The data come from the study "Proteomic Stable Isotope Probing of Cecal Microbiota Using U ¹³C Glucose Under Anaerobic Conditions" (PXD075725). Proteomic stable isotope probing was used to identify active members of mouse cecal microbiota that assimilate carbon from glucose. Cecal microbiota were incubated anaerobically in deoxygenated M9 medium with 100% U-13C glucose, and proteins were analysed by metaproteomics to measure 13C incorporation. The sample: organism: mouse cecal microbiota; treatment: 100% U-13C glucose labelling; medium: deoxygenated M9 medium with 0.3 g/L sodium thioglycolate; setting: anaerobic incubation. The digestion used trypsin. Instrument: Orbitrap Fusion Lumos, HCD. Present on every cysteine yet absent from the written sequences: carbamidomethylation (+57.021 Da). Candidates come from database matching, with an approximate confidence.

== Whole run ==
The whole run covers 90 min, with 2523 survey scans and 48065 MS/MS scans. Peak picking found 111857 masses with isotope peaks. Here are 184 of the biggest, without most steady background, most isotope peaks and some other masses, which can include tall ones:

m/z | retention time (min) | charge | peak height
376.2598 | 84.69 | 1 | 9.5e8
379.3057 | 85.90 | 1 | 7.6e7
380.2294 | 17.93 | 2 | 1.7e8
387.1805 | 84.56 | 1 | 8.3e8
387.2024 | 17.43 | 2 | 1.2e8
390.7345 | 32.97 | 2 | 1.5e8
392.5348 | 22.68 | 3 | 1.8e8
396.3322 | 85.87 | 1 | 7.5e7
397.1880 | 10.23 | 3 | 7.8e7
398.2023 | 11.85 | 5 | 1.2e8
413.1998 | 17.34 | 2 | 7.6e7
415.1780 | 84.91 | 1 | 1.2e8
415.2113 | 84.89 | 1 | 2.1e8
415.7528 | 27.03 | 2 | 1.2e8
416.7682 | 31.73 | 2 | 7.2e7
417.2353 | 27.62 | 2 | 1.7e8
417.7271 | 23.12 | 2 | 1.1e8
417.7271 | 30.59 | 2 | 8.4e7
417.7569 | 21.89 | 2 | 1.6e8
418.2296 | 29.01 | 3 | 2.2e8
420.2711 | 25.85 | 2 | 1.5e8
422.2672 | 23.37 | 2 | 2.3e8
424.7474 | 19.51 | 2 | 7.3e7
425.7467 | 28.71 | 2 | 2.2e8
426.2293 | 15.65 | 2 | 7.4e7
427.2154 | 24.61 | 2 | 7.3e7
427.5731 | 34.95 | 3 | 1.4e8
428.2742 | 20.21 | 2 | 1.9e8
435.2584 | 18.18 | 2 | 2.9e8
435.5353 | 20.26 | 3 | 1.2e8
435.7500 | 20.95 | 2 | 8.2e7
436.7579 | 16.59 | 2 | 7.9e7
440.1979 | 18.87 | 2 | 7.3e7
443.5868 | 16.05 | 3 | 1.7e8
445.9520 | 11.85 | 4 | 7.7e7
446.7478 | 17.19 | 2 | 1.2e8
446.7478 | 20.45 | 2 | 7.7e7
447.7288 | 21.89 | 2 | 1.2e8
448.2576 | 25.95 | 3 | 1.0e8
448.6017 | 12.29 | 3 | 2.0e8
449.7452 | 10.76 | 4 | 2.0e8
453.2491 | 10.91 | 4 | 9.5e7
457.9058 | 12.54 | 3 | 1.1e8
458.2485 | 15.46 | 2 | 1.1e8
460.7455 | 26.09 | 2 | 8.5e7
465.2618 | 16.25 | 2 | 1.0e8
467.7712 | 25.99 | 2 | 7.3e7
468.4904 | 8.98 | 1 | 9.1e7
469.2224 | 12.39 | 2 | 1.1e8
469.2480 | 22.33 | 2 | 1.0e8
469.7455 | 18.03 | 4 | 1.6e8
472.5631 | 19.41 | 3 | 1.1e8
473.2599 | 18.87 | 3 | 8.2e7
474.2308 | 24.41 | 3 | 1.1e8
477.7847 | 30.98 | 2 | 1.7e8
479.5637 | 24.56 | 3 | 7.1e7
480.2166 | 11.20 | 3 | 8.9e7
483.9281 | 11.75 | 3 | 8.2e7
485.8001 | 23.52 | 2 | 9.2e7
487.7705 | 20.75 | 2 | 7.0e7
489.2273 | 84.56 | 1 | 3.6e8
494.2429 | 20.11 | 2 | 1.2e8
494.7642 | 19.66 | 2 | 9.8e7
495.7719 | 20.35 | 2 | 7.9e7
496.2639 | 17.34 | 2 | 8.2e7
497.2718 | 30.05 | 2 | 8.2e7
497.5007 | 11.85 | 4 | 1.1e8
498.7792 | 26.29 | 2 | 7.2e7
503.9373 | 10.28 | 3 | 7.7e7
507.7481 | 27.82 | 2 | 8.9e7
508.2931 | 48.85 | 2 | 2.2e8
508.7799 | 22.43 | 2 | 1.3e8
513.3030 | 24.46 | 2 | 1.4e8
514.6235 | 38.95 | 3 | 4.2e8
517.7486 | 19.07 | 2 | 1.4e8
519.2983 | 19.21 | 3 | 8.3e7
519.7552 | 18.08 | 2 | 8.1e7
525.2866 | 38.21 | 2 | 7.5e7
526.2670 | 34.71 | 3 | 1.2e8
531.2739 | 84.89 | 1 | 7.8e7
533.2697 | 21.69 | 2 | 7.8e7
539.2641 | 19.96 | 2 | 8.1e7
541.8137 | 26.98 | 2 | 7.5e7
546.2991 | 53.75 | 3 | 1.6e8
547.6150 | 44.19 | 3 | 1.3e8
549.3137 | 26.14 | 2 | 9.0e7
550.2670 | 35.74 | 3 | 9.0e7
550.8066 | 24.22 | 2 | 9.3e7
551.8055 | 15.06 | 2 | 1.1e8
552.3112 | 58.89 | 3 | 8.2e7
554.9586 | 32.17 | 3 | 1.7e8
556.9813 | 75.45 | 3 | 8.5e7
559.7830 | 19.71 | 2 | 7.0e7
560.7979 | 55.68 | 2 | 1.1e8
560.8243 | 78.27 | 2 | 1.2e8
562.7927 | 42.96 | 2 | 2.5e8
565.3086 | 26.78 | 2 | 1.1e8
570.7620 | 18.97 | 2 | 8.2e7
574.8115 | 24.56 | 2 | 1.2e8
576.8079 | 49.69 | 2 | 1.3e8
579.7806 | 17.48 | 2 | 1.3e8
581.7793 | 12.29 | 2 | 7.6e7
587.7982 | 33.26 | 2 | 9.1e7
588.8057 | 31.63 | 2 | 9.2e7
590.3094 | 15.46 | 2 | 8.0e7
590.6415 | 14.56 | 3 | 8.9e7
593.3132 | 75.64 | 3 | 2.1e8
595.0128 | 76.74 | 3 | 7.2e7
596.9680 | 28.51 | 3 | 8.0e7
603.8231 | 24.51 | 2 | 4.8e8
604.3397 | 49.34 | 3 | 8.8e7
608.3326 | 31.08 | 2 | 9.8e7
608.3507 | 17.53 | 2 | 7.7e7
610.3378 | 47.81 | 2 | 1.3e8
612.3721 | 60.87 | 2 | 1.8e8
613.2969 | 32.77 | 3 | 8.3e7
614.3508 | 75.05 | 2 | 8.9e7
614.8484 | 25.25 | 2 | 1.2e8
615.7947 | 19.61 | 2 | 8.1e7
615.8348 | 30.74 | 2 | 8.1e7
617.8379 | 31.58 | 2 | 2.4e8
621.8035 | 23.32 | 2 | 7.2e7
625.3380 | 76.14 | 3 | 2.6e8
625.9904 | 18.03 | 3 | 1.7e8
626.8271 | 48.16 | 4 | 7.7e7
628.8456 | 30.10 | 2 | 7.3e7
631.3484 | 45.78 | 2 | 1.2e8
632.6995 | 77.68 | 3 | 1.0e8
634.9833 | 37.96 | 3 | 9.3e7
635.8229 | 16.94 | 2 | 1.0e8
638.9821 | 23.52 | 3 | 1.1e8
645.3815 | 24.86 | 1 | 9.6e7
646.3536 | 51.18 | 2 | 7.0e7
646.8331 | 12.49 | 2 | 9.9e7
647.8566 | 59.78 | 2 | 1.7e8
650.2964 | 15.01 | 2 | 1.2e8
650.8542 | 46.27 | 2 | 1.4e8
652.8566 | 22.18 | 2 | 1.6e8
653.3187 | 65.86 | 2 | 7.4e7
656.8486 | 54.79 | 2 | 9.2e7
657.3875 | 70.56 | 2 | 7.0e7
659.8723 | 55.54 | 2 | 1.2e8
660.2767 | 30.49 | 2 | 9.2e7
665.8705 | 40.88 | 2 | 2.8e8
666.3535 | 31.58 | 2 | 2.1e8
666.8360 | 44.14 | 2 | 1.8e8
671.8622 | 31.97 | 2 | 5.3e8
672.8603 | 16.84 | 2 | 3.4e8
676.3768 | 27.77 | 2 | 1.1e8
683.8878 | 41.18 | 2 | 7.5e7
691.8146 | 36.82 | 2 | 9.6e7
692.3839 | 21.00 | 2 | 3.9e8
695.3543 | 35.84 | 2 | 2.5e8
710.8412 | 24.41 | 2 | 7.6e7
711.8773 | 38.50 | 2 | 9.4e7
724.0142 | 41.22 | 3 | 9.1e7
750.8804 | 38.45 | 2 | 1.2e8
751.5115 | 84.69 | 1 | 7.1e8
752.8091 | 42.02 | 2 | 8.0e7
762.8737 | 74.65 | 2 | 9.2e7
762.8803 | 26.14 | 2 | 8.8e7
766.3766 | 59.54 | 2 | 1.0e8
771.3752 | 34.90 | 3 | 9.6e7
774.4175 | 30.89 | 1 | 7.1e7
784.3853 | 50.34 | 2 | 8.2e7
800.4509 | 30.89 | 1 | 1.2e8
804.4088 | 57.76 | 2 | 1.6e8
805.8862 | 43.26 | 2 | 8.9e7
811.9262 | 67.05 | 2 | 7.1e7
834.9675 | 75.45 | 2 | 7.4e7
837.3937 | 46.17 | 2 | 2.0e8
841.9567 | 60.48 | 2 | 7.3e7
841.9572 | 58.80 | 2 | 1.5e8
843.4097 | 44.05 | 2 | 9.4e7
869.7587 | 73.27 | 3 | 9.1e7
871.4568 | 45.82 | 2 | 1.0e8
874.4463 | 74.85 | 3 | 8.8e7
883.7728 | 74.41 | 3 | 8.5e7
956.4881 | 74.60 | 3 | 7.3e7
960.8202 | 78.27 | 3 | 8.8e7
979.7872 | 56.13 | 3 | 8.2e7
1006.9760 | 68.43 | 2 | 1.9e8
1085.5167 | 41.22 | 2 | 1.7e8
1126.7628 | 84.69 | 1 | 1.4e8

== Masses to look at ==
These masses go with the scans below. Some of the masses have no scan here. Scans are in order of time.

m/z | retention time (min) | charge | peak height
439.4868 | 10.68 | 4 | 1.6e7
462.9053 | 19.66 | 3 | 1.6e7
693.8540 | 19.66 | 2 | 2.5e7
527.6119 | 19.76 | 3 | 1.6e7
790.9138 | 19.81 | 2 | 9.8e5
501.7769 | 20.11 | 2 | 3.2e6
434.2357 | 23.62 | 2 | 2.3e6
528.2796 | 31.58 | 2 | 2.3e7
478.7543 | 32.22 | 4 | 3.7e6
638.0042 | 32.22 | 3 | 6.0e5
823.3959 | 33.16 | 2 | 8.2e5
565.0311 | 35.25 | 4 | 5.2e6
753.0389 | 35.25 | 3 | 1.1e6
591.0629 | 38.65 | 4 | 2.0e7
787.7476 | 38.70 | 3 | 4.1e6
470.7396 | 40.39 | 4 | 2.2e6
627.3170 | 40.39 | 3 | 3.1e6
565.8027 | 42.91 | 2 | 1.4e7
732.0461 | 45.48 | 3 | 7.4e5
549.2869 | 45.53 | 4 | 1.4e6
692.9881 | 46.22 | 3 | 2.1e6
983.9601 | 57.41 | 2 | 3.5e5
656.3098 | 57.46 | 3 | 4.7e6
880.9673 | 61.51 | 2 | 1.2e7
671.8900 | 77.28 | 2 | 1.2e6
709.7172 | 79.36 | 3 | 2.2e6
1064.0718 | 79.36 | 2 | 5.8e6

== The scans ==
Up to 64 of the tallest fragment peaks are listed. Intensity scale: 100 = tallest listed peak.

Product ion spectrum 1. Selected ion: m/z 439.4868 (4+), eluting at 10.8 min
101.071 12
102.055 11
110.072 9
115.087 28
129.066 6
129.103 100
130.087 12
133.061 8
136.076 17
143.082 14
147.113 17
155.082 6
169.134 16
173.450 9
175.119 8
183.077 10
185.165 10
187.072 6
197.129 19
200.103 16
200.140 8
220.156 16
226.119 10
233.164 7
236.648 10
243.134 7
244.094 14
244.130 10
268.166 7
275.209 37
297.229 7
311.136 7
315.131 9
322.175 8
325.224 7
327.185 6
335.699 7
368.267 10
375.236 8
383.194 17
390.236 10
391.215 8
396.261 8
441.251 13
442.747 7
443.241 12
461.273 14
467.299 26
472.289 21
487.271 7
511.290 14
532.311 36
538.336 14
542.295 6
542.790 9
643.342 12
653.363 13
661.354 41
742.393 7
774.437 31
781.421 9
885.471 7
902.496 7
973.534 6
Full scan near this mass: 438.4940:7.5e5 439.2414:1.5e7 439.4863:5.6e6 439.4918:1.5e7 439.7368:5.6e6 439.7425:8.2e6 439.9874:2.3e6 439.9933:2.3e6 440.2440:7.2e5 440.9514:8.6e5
Candidates, best first:
1) KMNHTVVKEDTPSIR | 35%
2) something else | 65%
Explained peaks: imm. E = 102.055 | imm. H = 110.072 | y1 = 175.119 | y4++ = 236.648 | y3 = 375.236 | y4 = 472.289

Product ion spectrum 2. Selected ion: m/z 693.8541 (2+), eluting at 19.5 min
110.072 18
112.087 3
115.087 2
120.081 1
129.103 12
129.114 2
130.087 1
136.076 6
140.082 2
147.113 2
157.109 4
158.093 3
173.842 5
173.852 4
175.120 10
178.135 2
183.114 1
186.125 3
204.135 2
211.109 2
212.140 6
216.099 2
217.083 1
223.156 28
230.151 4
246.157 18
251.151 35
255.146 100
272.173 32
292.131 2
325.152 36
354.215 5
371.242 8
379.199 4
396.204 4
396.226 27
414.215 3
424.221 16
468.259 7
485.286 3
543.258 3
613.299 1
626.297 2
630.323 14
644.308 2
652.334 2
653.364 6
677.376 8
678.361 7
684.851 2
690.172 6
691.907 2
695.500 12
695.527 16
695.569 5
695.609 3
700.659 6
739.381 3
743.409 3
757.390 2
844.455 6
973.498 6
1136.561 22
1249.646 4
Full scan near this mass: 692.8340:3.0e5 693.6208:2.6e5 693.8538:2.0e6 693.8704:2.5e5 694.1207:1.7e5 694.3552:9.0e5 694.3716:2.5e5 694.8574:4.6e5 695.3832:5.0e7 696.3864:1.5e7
Candidates, best first:
1) HLYETIPATDAR | 99%
Explained peaks: imm. H = 110.072 | imm. R-NH3 = 112.087 | imm. R = 129.114 | imm. Y = 136.076 | y1-H2O = 157.109 | y1-NH3 = 158.093 | y1 = 175.120 | a2 = 223.156 | y2 = 246.157 | b2 = 251.151 | b6++ = 379.199 | b3-H2O = 396.204 | b3 = 414.215 | b4 = 543.258 | y6-NH3 = 613.299 | b5-H2O = 626.297 | y6 = 630.323 | b5 = 644.308 | precursor-H2O++ = 684.851 | b6-H2O = 739.381 | y7 = 743.409 | b6 = 757.390 | y8 = 844.455 | y9 = 973.498 | y10 = 1136.561 | y11 = 1249.646

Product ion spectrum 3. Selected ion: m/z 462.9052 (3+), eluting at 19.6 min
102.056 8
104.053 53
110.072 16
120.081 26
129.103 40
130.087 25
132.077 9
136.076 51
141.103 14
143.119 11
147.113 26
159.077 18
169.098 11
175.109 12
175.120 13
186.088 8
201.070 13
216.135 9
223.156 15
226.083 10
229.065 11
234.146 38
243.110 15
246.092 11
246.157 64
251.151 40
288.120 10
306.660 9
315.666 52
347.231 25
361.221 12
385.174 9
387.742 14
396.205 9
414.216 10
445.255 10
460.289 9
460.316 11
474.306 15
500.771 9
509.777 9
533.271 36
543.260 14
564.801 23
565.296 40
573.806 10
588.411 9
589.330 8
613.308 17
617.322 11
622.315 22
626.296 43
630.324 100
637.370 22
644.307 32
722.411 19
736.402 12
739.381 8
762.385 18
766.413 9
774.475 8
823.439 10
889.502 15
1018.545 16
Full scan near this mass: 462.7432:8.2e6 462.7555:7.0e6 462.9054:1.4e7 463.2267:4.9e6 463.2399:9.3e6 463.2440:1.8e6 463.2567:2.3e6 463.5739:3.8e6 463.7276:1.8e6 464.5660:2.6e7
Same neutral mass as scan 2, in a different charge state and at about the same time. Recurring here: that scan's b2, b3, b4, b5, y1, y2 and y6.
Candidates, best first:
1) HLYETIPATDAR | 99%
Explained peaks: imm. E = 102.056 | imm. H = 110.072 | imm. Y = 136.076 | y1 = 175.120 | a2 = 223.156 | y2 = 246.157 | b2 = 251.151 | int ATD = 288.120 | y6-H2O++ = 306.660 | y6++ = 315.666 | int PATD = 385.174 | b3-H2O = 396.205 | b3 = 414.216 | y5 = 533.271 | b4 = 543.260 | b5-H2O = 626.296 | y6 = 630.324 | b5 = 644.307 | b6-H2O = 739.381

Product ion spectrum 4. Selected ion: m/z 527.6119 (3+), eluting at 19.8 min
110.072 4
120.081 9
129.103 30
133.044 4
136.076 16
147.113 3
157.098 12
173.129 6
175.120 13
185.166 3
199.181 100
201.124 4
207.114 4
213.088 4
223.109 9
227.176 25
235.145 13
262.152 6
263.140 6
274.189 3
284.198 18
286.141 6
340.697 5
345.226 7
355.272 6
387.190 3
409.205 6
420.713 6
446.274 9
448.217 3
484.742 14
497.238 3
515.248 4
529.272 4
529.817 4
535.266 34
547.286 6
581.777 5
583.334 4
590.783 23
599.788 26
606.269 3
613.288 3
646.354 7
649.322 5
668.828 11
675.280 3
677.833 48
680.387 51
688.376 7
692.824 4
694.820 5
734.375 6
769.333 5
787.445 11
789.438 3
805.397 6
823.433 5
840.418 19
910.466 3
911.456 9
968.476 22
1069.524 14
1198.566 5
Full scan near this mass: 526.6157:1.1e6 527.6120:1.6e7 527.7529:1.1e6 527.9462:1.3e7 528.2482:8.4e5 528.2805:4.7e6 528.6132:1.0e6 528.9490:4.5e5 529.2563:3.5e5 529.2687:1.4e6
Candidates, best first:
1) IIGVETGACPHTAVR | 99%
Explained peaks: imm. H = 110.072 | int GV-CO = 129.103 | imm. C(cam) = 133.044 | int GV = 157.098 | y1 = 175.120 | a2 = 199.181 | b2 = 227.176 | y2 = 274.189 | b3 = 284.198 | int GVE = 286.141 | y6++ = 340.697 | y3 = 345.226 | int GVET = 387.190 | y7++ = 420.713 | y4 = 446.274 | y9++ = 484.742 | y10++ = 535.266 | y5 = 583.334 | y11-H2O++ = 590.783 | y11++ = 599.788 | y12++ = 649.322 | y13-H2O++ = 668.828 | y13++ = 677.833 | y6 = 680.387 | y14++ = 734.375 | y7 = 840.418 | y8 = 911.456 | y9 = 968.476 | y10 = 1069.524 | y11 = 1198.566

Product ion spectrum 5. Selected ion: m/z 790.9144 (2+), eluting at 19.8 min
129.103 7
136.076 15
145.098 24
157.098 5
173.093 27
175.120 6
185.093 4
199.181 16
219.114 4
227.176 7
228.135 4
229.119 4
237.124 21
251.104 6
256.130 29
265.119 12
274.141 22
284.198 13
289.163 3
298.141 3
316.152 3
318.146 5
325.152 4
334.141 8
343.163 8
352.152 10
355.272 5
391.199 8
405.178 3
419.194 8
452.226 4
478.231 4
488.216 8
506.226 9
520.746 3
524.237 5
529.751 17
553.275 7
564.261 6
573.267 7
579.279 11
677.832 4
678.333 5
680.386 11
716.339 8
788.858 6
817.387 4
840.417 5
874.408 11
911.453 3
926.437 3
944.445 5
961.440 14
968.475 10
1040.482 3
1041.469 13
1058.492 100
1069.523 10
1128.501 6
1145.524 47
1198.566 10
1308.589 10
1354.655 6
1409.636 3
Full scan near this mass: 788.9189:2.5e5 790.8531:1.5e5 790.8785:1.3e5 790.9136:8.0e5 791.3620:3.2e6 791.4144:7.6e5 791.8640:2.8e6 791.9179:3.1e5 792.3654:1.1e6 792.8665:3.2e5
Same neutral mass as scan 4, in a different charge state and at about the same time. Shared peaks include scan 4's y1, y6, y7, y8, y9, y10, y11 and y13++.
Candidates, best first:
1) IIGVETGACPHTAVR | 99%
Explained peaks: y1 = 175.120 | a2 = 199.181 | b2 = 227.176 | b3 = 284.198 | y13++ = 677.832 | y13++ isotope = 678.333 | y6 = 680.386 | y7 = 840.417 | y8 = 911.453 | y9 = 968.475 | y10 = 1069.523 | y11 = 1198.566 | y13 = 1354.655

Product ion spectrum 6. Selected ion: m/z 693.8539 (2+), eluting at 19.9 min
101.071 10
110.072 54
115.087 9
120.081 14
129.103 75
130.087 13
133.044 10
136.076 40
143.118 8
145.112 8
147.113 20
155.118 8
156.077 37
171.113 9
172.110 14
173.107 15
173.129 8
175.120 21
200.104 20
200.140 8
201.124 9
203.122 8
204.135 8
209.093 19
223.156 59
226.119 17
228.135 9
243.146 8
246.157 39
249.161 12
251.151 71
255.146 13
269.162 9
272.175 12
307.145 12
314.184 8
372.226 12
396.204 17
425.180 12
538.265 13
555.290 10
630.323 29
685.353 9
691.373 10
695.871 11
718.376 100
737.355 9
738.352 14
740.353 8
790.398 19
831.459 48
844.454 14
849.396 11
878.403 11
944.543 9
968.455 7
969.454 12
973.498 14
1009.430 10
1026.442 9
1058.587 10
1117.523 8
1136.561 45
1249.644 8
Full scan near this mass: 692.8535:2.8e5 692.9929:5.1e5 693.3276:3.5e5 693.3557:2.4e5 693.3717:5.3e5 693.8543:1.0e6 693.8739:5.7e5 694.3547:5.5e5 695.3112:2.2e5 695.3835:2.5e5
The same precursor as scan 2 and at about the same time. The peaks in common include scan 2's b2, y1, y2, y6, y8, y9, y10 and y11.
Candidates, best first:
1) HLYETIPATDAR | 99%
Explained peaks: imm. H = 110.072 | imm. Y = 136.076 | y1 = 175.120 | a2 = 223.156 | y2 = 246.157 | b2 = 251.151 | b3-H2O = 396.204 | y6 = 630.323 | y8 = 844.454 | y9 = 973.498 | y10 = 1136.561 | y11 = 1249.644
Probable co-eluting peptide: GAAQNIIPSSTGAAK [z=2] - y1 = 147.113 | b3 = 200.104 | b6 = 555.290 | y8 = 718.376 | y9 = 831.459 | y10 = 944.543 | y11 = 1058.587

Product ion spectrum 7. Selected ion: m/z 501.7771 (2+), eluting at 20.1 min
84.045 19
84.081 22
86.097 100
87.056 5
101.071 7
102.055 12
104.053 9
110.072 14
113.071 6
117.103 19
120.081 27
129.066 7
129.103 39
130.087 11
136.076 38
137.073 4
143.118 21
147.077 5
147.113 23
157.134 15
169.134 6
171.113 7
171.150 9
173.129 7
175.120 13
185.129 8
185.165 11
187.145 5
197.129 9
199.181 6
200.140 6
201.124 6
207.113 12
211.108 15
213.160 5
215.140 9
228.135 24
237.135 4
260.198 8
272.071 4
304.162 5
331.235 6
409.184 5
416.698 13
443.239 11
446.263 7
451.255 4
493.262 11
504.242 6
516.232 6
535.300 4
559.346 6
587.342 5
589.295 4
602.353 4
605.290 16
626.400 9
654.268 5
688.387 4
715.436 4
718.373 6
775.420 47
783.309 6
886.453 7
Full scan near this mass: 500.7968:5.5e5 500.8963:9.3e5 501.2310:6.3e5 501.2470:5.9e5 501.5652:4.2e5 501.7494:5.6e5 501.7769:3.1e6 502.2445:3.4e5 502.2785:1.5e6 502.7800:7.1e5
Candidates, best first:
1) TDLNLDALK | 90%
Explained peaks: imm. K-NH3 = 84.081 | imm. L/I = 86.097 | imm. N = 87.056 | y1-H2O = 129.103 | y1-NH3 = 130.087 | y1 = 147.113 | y2 = 260.198 | y3 = 331.235 | y4 = 446.263 | y8++ = 451.255 | precursor-NH3++ = 493.262 | y5 = 559.346

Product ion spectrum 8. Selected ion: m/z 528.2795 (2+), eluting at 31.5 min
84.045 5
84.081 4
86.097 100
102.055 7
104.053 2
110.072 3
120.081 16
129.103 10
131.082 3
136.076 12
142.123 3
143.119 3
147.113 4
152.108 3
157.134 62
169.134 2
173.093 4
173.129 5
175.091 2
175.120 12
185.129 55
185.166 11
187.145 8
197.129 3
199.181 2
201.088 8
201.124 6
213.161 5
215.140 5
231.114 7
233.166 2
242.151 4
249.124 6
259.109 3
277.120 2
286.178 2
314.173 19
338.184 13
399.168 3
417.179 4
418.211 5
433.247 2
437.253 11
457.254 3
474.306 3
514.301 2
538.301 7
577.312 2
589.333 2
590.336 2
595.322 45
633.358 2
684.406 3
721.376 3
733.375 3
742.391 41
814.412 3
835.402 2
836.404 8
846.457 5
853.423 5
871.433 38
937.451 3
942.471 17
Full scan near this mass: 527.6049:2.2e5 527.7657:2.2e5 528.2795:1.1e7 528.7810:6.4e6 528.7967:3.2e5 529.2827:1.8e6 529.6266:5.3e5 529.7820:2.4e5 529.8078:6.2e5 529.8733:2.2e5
Candidates, best first:
1) LAEFGTVYR | 99%
Explained peaks: imm. E-H2O = 84.045 | imm. L/I = 86.097 | imm. E = 102.055 | imm. F = 120.081 | imm. Y = 136.076 | a2 = 157.134 | int AE-CO = 173.093 | int TV-CO = 173.129 | y1 = 175.120 | b2 = 185.129 | int AE = 201.088 | int TV = 201.124 | int EF-CO = 249.124 | int EF-H2O = 259.109 | int EF = 277.120 | a3 = 286.178 | b3 = 314.173 | y2 = 338.184 | y3 = 437.253 | y4 = 538.301 | y5-H2O = 577.312 | y5 = 595.322 | y6 = 742.391 | y7-H2O = 853.423 | y7 = 871.433 | y8 = 942.471

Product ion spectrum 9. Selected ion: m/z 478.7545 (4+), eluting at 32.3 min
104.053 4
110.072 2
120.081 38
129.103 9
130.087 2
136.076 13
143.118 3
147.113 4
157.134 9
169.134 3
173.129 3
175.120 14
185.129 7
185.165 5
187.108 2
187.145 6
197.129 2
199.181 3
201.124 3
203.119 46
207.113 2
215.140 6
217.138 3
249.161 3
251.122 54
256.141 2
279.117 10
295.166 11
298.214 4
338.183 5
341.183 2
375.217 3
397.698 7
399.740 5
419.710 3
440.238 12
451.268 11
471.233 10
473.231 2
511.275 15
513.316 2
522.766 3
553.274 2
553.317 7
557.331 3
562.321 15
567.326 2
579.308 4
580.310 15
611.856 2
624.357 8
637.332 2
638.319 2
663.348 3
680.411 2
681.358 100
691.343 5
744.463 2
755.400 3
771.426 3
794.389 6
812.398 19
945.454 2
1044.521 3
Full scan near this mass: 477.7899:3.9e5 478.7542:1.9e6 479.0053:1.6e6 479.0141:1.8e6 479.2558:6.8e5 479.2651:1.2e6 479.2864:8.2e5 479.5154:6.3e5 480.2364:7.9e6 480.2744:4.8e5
Candidates, best first:
1) KKEITDDDVLMLAGAHR | 90%
Explained peaks: imm. M = 104.053 | imm. H = 110.072 | b2++ = 129.103 | y1 = 175.120 | y5++ = 256.141 | y4 = 440.238 | b8++ = 473.231 | y5 = 511.275 | b9++ = 522.766 | b10++ = 579.308 | y6 = 624.357 | y7 = 755.400 | b8 = 945.454 | b9 = 1044.521

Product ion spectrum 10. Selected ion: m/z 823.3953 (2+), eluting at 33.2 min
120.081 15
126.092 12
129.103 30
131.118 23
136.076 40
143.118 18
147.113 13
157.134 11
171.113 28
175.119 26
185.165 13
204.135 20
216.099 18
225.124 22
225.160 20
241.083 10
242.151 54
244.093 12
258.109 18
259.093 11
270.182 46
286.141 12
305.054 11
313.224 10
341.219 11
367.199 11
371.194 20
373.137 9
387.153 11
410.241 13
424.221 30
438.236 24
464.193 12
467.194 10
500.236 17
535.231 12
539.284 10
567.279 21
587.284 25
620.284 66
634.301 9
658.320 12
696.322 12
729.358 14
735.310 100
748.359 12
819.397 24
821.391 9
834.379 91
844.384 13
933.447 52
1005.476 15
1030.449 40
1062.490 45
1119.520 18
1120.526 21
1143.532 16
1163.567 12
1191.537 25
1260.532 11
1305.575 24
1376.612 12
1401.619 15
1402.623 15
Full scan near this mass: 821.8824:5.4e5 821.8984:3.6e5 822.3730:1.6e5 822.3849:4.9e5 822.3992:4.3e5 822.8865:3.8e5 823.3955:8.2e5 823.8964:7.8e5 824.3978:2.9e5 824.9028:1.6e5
Candidates, best first:
1) VGLANEEVVN[Deamidated]GVCER | 99%
Explained peaks: a2 = 129.103 | int GL-CO = 143.118 | int GL = 171.113 | y1 = 175.119 | int NE-CO = 216.099 | int EE-H2O = 241.083 | int GLA = 242.151 | int NE = 244.093 | int EE = 259.093 | b3 = 270.182 | a4 = 313.224 | b4 = 341.219 | int VVN[Deamidated]G = 371.194 | int NEE = 373.137 | b5-NH3 = 438.236 | y3 = 464.193 | b6-NH3 = 567.279 | y5 = 620.284 | b7-NH3 = 696.322 | y6 = 735.310 | y7 = 834.379 | y8 = 933.447 | y9 = 1062.490 | y10 = 1191.537 | y11 = 1305.575 | y12 = 1376.612

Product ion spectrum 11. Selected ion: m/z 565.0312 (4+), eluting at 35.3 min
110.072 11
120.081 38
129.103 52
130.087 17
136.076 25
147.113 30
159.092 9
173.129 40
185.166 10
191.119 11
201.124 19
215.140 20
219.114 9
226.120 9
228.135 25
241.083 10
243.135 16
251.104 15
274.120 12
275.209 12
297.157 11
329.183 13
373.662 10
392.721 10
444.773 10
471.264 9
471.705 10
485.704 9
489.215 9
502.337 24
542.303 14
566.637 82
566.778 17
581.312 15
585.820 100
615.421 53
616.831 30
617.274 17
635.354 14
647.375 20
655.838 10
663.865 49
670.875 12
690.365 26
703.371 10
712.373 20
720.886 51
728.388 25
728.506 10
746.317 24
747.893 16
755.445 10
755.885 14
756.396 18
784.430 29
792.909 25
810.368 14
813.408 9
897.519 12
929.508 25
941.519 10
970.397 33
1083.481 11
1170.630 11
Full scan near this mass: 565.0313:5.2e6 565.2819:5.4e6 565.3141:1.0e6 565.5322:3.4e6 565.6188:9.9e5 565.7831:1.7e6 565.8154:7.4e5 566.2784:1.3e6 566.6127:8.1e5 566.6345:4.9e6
Candidates, best first:
1) LNTCQEANGVSWLHGEVSKK | 99%
Explained peaks: imm. H = 110.072 | y1-H2O = 129.103 | y1-NH3 = 130.087 | y1 = 147.113 | imm. W = 159.092 | b2 = 228.135 | int SW = 274.120 | y2 = 275.209 | b3 = 329.183 | y7++ = 392.721 | b4 = 489.215 | y9++ = 542.303 | y10++ = 585.820 | b5 = 617.274 | y11++ = 635.354 | y6 = 647.375 | y12++ = 663.865 | y13-NH3++ = 712.373 | y13++ = 720.886 | b6 = 746.317 | y14-NH3++ = 747.893 | y7 = 784.430 | y8 = 897.519 | y10 = 1170.630

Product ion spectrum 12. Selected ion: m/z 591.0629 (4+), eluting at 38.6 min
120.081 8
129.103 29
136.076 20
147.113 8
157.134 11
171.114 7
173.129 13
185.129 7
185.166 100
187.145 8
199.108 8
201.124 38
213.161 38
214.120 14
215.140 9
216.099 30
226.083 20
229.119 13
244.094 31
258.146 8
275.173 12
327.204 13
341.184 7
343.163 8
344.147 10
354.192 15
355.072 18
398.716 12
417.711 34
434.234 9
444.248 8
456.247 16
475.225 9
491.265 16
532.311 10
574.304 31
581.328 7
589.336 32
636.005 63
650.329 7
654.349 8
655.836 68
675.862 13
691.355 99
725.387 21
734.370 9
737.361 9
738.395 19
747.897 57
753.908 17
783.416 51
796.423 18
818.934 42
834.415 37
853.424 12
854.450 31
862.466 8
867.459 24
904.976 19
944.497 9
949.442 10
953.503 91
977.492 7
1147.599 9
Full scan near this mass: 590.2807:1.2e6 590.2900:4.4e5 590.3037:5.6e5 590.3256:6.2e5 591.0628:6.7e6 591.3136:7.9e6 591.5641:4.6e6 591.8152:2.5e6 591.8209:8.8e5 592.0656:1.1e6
Candidates, best first:
1) IVNEPTAAALAYGLDKSDKEQK | 99%
Explained peaks: y1-H2O = 129.103 | imm. Y = 136.076 | y1 = 147.113 | int AL-CO = 157.134 | int GL = 171.114 | int AL = 185.129 | a2 = 185.166 | int PT = 199.108 | int LD-CO = 201.124 | b2 = 213.161 | int VN = 214.120 | int NE-CO = 216.099 | int NE-H2O = 226.083 | int LD = 229.119 | int NE = 244.094 | y2-NH3 = 258.146 | y2 = 275.173 | b3 = 327.204 | int PTAA = 341.184 | int VNE = 343.163 | int LDKS = 444.248 | b4 = 456.247 | y4 = 532.311 | y10++ = 574.304 | y18+++ = 636.005 | b6 = 654.349 | y11++ = 655.836 | y12++ = 691.355 | b7 = 725.387 | y6 = 734.370 | y13++ = 747.897 | y14++ = 783.416 | b8 = 796.423 | y15++ = 818.934 | y16++ = 854.450 | y7 = 862.466 | b9 = 867.459 | y17++ = 904.976 | y18-H2O++ = 944.497 | y18++ = 953.503 | y8 = 977.492 | y10 = 1147.599

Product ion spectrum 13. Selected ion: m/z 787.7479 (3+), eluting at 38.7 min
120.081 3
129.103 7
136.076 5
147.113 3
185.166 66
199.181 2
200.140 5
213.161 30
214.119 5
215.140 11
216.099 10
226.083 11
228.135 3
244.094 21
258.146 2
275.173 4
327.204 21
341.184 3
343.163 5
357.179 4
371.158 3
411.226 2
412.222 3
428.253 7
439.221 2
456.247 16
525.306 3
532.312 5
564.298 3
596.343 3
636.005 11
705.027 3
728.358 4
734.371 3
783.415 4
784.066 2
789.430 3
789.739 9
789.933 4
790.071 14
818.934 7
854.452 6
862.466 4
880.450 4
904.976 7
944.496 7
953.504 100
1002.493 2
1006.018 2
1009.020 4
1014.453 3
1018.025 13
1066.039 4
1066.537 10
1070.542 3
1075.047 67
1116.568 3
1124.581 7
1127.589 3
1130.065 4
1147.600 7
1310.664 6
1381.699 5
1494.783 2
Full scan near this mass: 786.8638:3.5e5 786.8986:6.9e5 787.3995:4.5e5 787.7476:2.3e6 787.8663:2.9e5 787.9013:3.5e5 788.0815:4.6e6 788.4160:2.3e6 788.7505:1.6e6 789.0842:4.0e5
The same neutral mass as scan 12, in a different charge state and at about the same time. Recurring here: scan 12's y6, y7, y10, y14++, y15++, y16++, y17++ and y18++.
Candidates, best first:
1) IVNEPTAAALAYGLDKSDKEQK | 99%
Explained peaks: y1-H2O = 129.103 | imm. Y = 136.076 | y1 = 147.113 | a2 = 185.166 | b2 = 213.161 | int VN = 214.119 | int NE-CO = 216.099 | int NE-H2O = 226.083 | int NE = 244.094 | y2-NH3 = 258.146 | y2 = 275.173 | b3 = 327.204 | int PTAA = 341.184 | int VNE = 343.163 | int PTAAA = 412.222 | a4 = 428.253 | b4-NH3 = 439.221 | b4 = 456.247 | int PTAAAL = 525.306 | y4 = 532.312 | y6 = 734.371 | y14++ = 783.415 | y15++ = 818.934 | y16++ = 854.452 | y7 = 862.466 | y17++ = 904.976 | y18-H2O++ = 944.496 | y18++ = 953.504 | y19-H2O++ = 1009.020 | y19++ = 1018.025 | y20-H2O++ = 1066.039 | y20-NH3++ = 1066.537 | y20++ = 1075.047 | y21++ = 1124.581 | y10 = 1147.600 | y11 = 1310.664 | y12 = 1381.699 | y13 = 1494.783

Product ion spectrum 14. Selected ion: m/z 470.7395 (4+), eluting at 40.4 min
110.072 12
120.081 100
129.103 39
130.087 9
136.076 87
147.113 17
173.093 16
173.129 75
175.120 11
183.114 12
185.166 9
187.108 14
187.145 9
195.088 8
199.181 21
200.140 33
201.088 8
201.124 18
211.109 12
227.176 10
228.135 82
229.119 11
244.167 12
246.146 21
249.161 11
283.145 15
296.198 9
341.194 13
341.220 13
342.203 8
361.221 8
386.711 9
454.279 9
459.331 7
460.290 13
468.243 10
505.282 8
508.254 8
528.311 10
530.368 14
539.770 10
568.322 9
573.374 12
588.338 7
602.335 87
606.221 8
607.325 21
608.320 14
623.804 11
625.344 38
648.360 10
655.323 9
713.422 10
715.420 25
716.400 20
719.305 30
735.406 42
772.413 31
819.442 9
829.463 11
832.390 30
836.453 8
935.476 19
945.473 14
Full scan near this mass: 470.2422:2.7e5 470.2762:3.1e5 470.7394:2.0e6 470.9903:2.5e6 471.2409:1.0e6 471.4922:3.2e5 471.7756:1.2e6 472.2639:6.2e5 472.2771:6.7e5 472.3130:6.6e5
Candidates, best first:
1) LCDKSDIIYFGNLGHK | 99%
Explained peaks: imm. H = 110.072 | imm. F = 120.081 | y1-H2O = 129.103 | y1-NH3 = 130.087 | imm. Y = 136.076 | y1 = 147.113 | y3 = 341.194 | int DII = 342.203 | y7++ = 386.711 | y4 = 454.279 | y8++ = 468.243 | y5 = 568.322 | y6-NH3 = 608.320 | y6 = 625.344 | b6 = 719.305 | y7 = 772.413 | b7 = 832.390 | y8 = 935.476 | b8 = 945.473

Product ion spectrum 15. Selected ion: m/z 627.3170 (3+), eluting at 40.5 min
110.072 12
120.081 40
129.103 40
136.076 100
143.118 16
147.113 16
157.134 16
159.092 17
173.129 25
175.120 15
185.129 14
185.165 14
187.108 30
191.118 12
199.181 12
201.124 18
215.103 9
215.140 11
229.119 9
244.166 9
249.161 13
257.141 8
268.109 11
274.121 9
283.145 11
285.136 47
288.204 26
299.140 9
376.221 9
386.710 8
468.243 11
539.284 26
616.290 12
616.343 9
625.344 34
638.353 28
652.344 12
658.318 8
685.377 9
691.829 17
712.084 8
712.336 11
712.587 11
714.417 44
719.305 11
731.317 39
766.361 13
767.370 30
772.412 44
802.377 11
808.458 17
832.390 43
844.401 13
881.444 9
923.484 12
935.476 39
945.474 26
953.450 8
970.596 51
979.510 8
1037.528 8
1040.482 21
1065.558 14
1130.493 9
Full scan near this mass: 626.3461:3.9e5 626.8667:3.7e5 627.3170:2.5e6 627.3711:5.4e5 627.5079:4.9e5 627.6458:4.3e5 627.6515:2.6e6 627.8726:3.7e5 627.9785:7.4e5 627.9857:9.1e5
The same neutral mass as scan 14, at another charge and at about the same time. Recurring here: scan 14's b7, b8, y1, y6, y7, y7++, y8 and y8++.
Candidates, best first:
1) LCDKSDIIYFGNLGHK | 90%
Explained peaks: imm. H = 110.072 | imm. F = 120.081 | y1-H2O = 129.103 | imm. Y = 136.076 | y1 = 147.113 | b2 = 274.121 | y7++ = 386.710 | y8++ = 468.243 | y6 = 625.344 | b6 = 719.305 | y7 = 772.412 | b7 = 832.390 | y8 = 935.476 | b8 = 945.474
Probable co-eluting peptide: DVSWDYVNTR [z=2] - y1 = 175.120 | b2 = 215.103 | y5 = 652.344 | y6 = 767.370 | y7 = 953.450 | y8 = 1040.482

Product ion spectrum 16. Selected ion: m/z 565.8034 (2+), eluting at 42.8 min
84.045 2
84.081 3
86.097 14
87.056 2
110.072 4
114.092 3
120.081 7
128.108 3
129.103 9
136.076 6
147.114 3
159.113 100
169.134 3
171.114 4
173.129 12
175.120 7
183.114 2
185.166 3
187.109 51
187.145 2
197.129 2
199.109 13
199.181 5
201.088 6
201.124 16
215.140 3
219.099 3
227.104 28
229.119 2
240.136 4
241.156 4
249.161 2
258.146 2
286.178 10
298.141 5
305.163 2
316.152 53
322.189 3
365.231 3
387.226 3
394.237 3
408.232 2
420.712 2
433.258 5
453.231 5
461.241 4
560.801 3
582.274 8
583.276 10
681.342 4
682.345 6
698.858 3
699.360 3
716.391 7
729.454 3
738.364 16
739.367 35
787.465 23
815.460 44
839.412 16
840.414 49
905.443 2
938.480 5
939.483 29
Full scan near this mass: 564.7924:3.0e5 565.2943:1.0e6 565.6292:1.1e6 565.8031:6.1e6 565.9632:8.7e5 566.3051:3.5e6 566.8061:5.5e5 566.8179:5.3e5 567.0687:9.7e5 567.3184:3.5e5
Candidates, best first:
1) LYRPWVPEA | 95%
Explained peaks: imm. E-H2O = 84.045 | imm. L/I = 86.097 | imm. Y = 136.076 | y2-H2O = 201.088 | y2 = 219.099 | a2 = 249.161 | y3-H2O = 298.141 | y3 = 316.152 | b6++ = 408.232 | b3 = 433.258 | b5-NH3 = 699.360 | b5 = 716.391 | a6 = 787.465 | b6 = 815.460

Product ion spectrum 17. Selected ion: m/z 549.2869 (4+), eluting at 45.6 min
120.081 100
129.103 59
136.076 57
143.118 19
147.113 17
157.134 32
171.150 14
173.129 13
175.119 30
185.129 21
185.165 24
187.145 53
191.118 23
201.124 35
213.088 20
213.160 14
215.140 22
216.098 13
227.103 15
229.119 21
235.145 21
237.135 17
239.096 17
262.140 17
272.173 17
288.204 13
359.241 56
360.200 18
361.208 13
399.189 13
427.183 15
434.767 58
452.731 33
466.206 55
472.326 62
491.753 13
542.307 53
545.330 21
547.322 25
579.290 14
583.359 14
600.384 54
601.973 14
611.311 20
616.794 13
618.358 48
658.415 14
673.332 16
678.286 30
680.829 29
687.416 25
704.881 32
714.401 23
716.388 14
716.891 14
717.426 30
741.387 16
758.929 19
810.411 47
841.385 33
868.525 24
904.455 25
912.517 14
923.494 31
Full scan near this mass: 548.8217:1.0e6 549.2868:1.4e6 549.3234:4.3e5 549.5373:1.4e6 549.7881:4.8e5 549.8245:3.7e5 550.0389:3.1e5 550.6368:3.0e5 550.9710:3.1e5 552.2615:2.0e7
Candidates, best first:
1) VHDNPDPEKITNFSQIALR | 99%
Explained peaks: imm. F = 120.081 | y1 = 175.119 | b2 = 237.135 | y2 = 288.204 | y3 = 359.241 | b4 = 466.206 | y4 = 472.326 | y5-NH3 = 583.359 | y5 = 600.384 | b6 = 678.286 | b12++ = 680.829 | y6 = 687.416 | y13++ = 758.929

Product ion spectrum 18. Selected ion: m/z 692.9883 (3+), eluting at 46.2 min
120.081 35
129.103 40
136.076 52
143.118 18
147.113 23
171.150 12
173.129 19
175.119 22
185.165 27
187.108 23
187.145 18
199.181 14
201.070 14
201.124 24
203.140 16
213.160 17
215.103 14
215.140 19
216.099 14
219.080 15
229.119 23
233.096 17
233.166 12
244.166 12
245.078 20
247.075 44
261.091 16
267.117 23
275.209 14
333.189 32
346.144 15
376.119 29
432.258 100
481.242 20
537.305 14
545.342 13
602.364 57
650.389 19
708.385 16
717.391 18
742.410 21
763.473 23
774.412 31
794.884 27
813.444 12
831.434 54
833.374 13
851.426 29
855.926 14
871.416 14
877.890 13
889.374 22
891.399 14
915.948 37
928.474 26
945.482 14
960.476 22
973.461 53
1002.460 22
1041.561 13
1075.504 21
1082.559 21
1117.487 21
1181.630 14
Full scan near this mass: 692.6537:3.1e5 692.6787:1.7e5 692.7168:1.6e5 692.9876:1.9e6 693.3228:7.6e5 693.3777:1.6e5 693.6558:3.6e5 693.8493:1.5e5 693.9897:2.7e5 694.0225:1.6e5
Candidates, best first:
1) MDEIDREIDEGGDGIVSAR | 99%
Explained peaks: y1 = 175.119 | int IV-CO = 185.165 | int VS = 187.108 | int ID-CO = 201.124 | int IV = 213.160 | a2 = 219.080 | int ID = 229.119 | int DE = 245.078 | b2 = 247.075 | y3 = 333.189 | b3 = 376.119 | y4 = 432.258 | y5 = 545.342 | y6 = 602.364 | y7 = 717.391 | y8 = 774.412 | y15++ = 794.884 | y9 = 831.434 | y16++ = 851.426 | b7 = 889.374 | y17++ = 915.948 | y10 = 960.476 | y18++ = 973.461 | b8 = 1002.460 | y11 = 1075.504 | b9 = 1117.487

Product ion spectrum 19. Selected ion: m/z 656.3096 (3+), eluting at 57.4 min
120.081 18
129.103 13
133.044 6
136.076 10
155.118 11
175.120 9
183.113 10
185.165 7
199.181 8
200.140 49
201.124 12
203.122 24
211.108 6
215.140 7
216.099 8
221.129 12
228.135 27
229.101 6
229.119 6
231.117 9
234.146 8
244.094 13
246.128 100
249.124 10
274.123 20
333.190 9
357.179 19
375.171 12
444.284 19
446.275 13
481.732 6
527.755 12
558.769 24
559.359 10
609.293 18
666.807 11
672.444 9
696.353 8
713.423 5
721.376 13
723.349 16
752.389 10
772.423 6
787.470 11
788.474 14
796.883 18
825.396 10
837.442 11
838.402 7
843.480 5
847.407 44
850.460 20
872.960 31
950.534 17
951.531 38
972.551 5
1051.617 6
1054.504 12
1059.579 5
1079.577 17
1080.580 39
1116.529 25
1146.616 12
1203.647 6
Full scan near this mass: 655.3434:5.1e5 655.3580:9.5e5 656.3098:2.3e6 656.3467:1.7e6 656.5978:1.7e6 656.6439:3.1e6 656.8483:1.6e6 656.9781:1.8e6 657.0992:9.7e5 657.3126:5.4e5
Candidates, best first:
1) CITFLDTPGHEAFTAMR | 99%
Explained peaks: imm. F = 120.081 | a1 = 133.044 | y1 = 175.120 | a2 = 246.128 | b2 = 274.123 | b3 = 375.171 | y8++ = 481.732 | y10++ = 558.769 | y11++ = 609.293 | y12++ = 666.807 | y6 = 696.353 | y13++ = 723.349 | y14++ = 796.883 | y7 = 825.396 | y15-H2O++ = 838.402 | y15++ = 847.407 | y10 = 1116.529

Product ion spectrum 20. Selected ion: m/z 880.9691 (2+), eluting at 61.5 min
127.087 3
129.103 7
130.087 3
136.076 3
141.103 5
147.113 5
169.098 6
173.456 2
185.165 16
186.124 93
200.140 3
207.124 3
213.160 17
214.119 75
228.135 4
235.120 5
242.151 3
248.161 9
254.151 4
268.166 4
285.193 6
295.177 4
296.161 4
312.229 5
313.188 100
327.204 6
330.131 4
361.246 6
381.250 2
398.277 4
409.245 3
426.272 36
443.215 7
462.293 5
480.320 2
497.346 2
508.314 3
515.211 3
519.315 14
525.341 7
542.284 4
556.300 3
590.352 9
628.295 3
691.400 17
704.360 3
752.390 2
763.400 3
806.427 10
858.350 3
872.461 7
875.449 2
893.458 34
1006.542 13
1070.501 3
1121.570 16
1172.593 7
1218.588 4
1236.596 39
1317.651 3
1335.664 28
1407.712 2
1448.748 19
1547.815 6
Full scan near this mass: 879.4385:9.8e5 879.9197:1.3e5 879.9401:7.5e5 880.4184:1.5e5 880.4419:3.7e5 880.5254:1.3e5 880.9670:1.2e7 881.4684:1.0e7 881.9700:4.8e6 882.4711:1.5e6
Candidates, best first:
1) NVVLVDDISDTAGTITK | 99%
Explained peaks: y1-H2O = 129.103 | y1-NH3 = 130.087 | y1 = 147.113 | int VL-CO = 185.165 | a2 = 186.124 | int VL = 213.160 | b2 = 214.119 | y2 = 248.161 | a3 = 285.193 | b3-H2O = 295.177 | b3-NH3 = 296.161 | int VVL = 312.229 | b3 = 313.188 | int VDD = 330.131 | y3 = 361.246 | a4 = 398.277 | b4-NH3 = 409.245 | b4 = 426.272 | int LVDD = 443.215 | y4 = 462.293 | a5 = 497.346 | b5-NH3 = 508.314 | y5 = 519.315 | b5 = 525.341 | y6 = 590.352 | y7 = 691.400 | y8 = 806.427 | precursor-NH3++ = 872.461 | y9-H2O = 875.449 | y9 = 893.458 | y10 = 1006.542 | y11 = 1121.570 | y12-H2O = 1218.588 | y12 = 1236.596 | y13-H2O = 1317.651 | y13 = 1335.664 | y14 = 1448.748 | y15 = 1547.815

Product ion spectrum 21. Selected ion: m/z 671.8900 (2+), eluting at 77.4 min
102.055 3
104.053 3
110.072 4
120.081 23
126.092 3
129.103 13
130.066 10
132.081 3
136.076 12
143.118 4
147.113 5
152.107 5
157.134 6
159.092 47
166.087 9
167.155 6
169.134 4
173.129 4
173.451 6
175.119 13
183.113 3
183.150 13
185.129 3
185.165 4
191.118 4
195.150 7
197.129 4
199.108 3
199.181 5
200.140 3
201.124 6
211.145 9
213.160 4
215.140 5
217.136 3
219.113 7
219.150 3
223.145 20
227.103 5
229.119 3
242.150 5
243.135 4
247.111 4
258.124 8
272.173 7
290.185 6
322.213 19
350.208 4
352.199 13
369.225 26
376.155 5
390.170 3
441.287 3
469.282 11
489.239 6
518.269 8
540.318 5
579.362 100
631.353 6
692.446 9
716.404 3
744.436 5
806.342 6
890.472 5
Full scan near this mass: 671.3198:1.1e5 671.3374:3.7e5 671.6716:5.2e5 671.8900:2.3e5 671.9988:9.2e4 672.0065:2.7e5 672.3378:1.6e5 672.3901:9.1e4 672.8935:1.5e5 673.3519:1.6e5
Candidates, best first: not identified

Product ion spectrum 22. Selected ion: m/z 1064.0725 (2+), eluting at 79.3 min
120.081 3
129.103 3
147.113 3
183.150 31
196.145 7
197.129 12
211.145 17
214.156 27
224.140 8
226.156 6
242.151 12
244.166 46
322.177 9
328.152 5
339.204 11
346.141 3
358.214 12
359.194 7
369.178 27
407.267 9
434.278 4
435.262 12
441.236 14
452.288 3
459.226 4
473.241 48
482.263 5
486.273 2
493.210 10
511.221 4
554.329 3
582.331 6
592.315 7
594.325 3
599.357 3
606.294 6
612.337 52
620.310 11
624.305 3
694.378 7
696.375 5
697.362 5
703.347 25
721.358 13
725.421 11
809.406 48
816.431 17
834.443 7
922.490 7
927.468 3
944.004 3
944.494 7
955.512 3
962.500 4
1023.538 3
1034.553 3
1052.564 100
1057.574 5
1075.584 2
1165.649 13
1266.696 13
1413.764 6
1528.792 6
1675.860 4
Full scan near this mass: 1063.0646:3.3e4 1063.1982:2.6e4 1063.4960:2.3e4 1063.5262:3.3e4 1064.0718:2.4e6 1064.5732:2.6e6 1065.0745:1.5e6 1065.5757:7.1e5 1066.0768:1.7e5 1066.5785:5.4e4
Candidates, best first:
1) QLPIFDFTIPTELPGVDPK | 99%
Explained peaks: imm. F = 120.081 | y1-H2O = 129.103 | y1 = 147.113 | int LP-CO = 183.150 | int LP = 211.145 | a2 = 214.156 | b2-H2O = 224.140 | y2-H2O = 226.156 | b2 = 242.151 | y2 = 244.166 | b3-NH3 = 322.177 | int PTE = 328.152 | b3 = 339.204 | int PIF = 358.214 | y3 = 359.194 | int PGVD = 369.178 | b4-H2O = 434.278 | b4-NH3 = 435.262 | y4-NH3 = 441.236 | b4 = 452.288 | int PIFD = 473.241 | int FDFT = 511.221 | b5-NH3 = 582.331 | y6-H2O = 594.325 | b5 = 599.357 | y6 = 612.337 | int PIFDF = 620.310 | b6-H2O = 696.375 | b6-NH3 = 697.362 | int PIFDFT = 721.358 | y7 = 725.421 | b8-H2O = 944.494 | y9 = 955.512 | b8 = 962.500 | y10-H2O = 1034.553 | y10 = 1052.564 | b9-H2O = 1057.574 | b9 = 1075.584 | y11 = 1165.649 | y12 = 1266.696 | y13 = 1413.764 | y14 = 1528.792 | y15 = 1675.860

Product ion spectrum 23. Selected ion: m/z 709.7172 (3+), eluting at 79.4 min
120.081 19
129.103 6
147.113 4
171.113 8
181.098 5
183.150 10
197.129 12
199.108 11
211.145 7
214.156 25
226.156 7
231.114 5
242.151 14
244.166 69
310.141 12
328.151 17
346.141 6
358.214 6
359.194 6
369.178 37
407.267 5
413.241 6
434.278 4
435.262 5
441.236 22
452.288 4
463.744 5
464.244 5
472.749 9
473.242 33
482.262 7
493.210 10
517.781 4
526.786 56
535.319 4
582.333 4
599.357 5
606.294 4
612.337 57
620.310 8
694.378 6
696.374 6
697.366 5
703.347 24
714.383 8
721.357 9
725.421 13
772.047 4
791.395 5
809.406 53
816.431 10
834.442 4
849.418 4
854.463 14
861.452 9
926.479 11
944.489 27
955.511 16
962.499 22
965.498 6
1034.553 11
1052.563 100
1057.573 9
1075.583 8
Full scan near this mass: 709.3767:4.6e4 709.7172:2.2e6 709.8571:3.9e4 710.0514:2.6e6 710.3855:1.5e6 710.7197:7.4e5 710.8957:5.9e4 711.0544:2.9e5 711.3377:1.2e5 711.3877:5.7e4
Same neutral mass as scan 22, in a different charge state and at about the same time. Recurring here: that scan's b9, y1, y2, y3, y6, y7, y9 and y10.
Candidates, best first:
1) QLPIFDFTIPTELPGVDPK | 99%
Explained peaks: imm. F = 120.081 | y1-H2O = 129.103 | y1 = 147.113 | int PT-CO = 171.113 | int PT-H2O = 181.098 | int LP-CO = 183.150 | int PT = 199.108 | int LP = 211.145 | a2 = 214.156 | y2-H2O = 226.156 | b2 = 242.151 | y2 = 244.166 | int PTE-H2O = 310.141 | int PTE = 328.151 | int PIF = 358.214 | y3 = 359.194 | int PGVD = 369.178 | int TIPT = 413.241 | b4-H2O = 434.278 | b4-NH3 = 435.262 | y4-NH3 = 441.236 | b4 = 452.288 | int PIFD = 473.242 | y10-H2O++ = 517.781 | y10++ = 526.786 | b5-NH3 = 582.333 | b5 = 599.357 | y6 = 612.337 | int PIFDF = 620.310 | b6-H2O = 696.374 | b6 = 714.383 | int PIFDFT = 721.357 | y7 = 725.421 | y8 = 854.463 | b7 = 861.452 | b8-H2O = 944.489 | y9 = 955.511 | b8 = 962.499 | y10-H2O = 1034.553 | y10 = 1052.563 | b9-H2O = 1057.573 | b9 = 1075.583

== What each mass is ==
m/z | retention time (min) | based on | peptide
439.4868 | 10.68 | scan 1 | KMNHTVVKEDTPSIR (only a guess)
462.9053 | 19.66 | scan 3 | HLYETIPATDAR
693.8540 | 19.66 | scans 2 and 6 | HLYETIPATDAR
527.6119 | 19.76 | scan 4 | IIGVETGACPHTAVR
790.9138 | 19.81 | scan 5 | IIGVETGACPHTAVR
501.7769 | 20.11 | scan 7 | TDLNLDALK
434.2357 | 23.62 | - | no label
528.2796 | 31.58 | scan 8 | LAEFGTVYR
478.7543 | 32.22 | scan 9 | KKEITDDDVLMLAGAHR
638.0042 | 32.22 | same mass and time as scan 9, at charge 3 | KKEITDDDVLMLAGAHR
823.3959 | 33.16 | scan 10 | VGLANEEVVN[Deamidated]GVCER
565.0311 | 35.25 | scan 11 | LNTCQEANGVSWLHGEVSKK
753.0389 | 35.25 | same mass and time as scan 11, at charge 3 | LNTCQEANGVSWLHGEVSKK
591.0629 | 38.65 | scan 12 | IVNEPTAAALAYGLDKSDKEQK
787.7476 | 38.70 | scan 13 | IVNEPTAAALAYGLDKSDKEQK
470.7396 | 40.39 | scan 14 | LCDKSDIIYFGNLGHK
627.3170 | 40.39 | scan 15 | LCDKSDIIYFGNLGHK
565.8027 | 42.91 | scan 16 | LYRPWVPEA
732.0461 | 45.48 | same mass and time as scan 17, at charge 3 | VHDNPDPEKITNFSQIALR
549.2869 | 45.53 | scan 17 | VHDNPDPEKITNFSQIALR
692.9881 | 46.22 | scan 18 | MDEIDREIDEGGDGIVSAR
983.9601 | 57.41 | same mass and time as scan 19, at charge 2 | CITFLDTPGHEAFTAMR
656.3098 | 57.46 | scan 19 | CITFLDTPGHEAFTAMR
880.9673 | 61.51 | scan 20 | NVVLVDDISDTAGTITK
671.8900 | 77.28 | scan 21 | no label
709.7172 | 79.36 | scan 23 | QLPIFDFTIPTELPGVDPK
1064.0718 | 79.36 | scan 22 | QLPIFDFTIPTELPGVDPK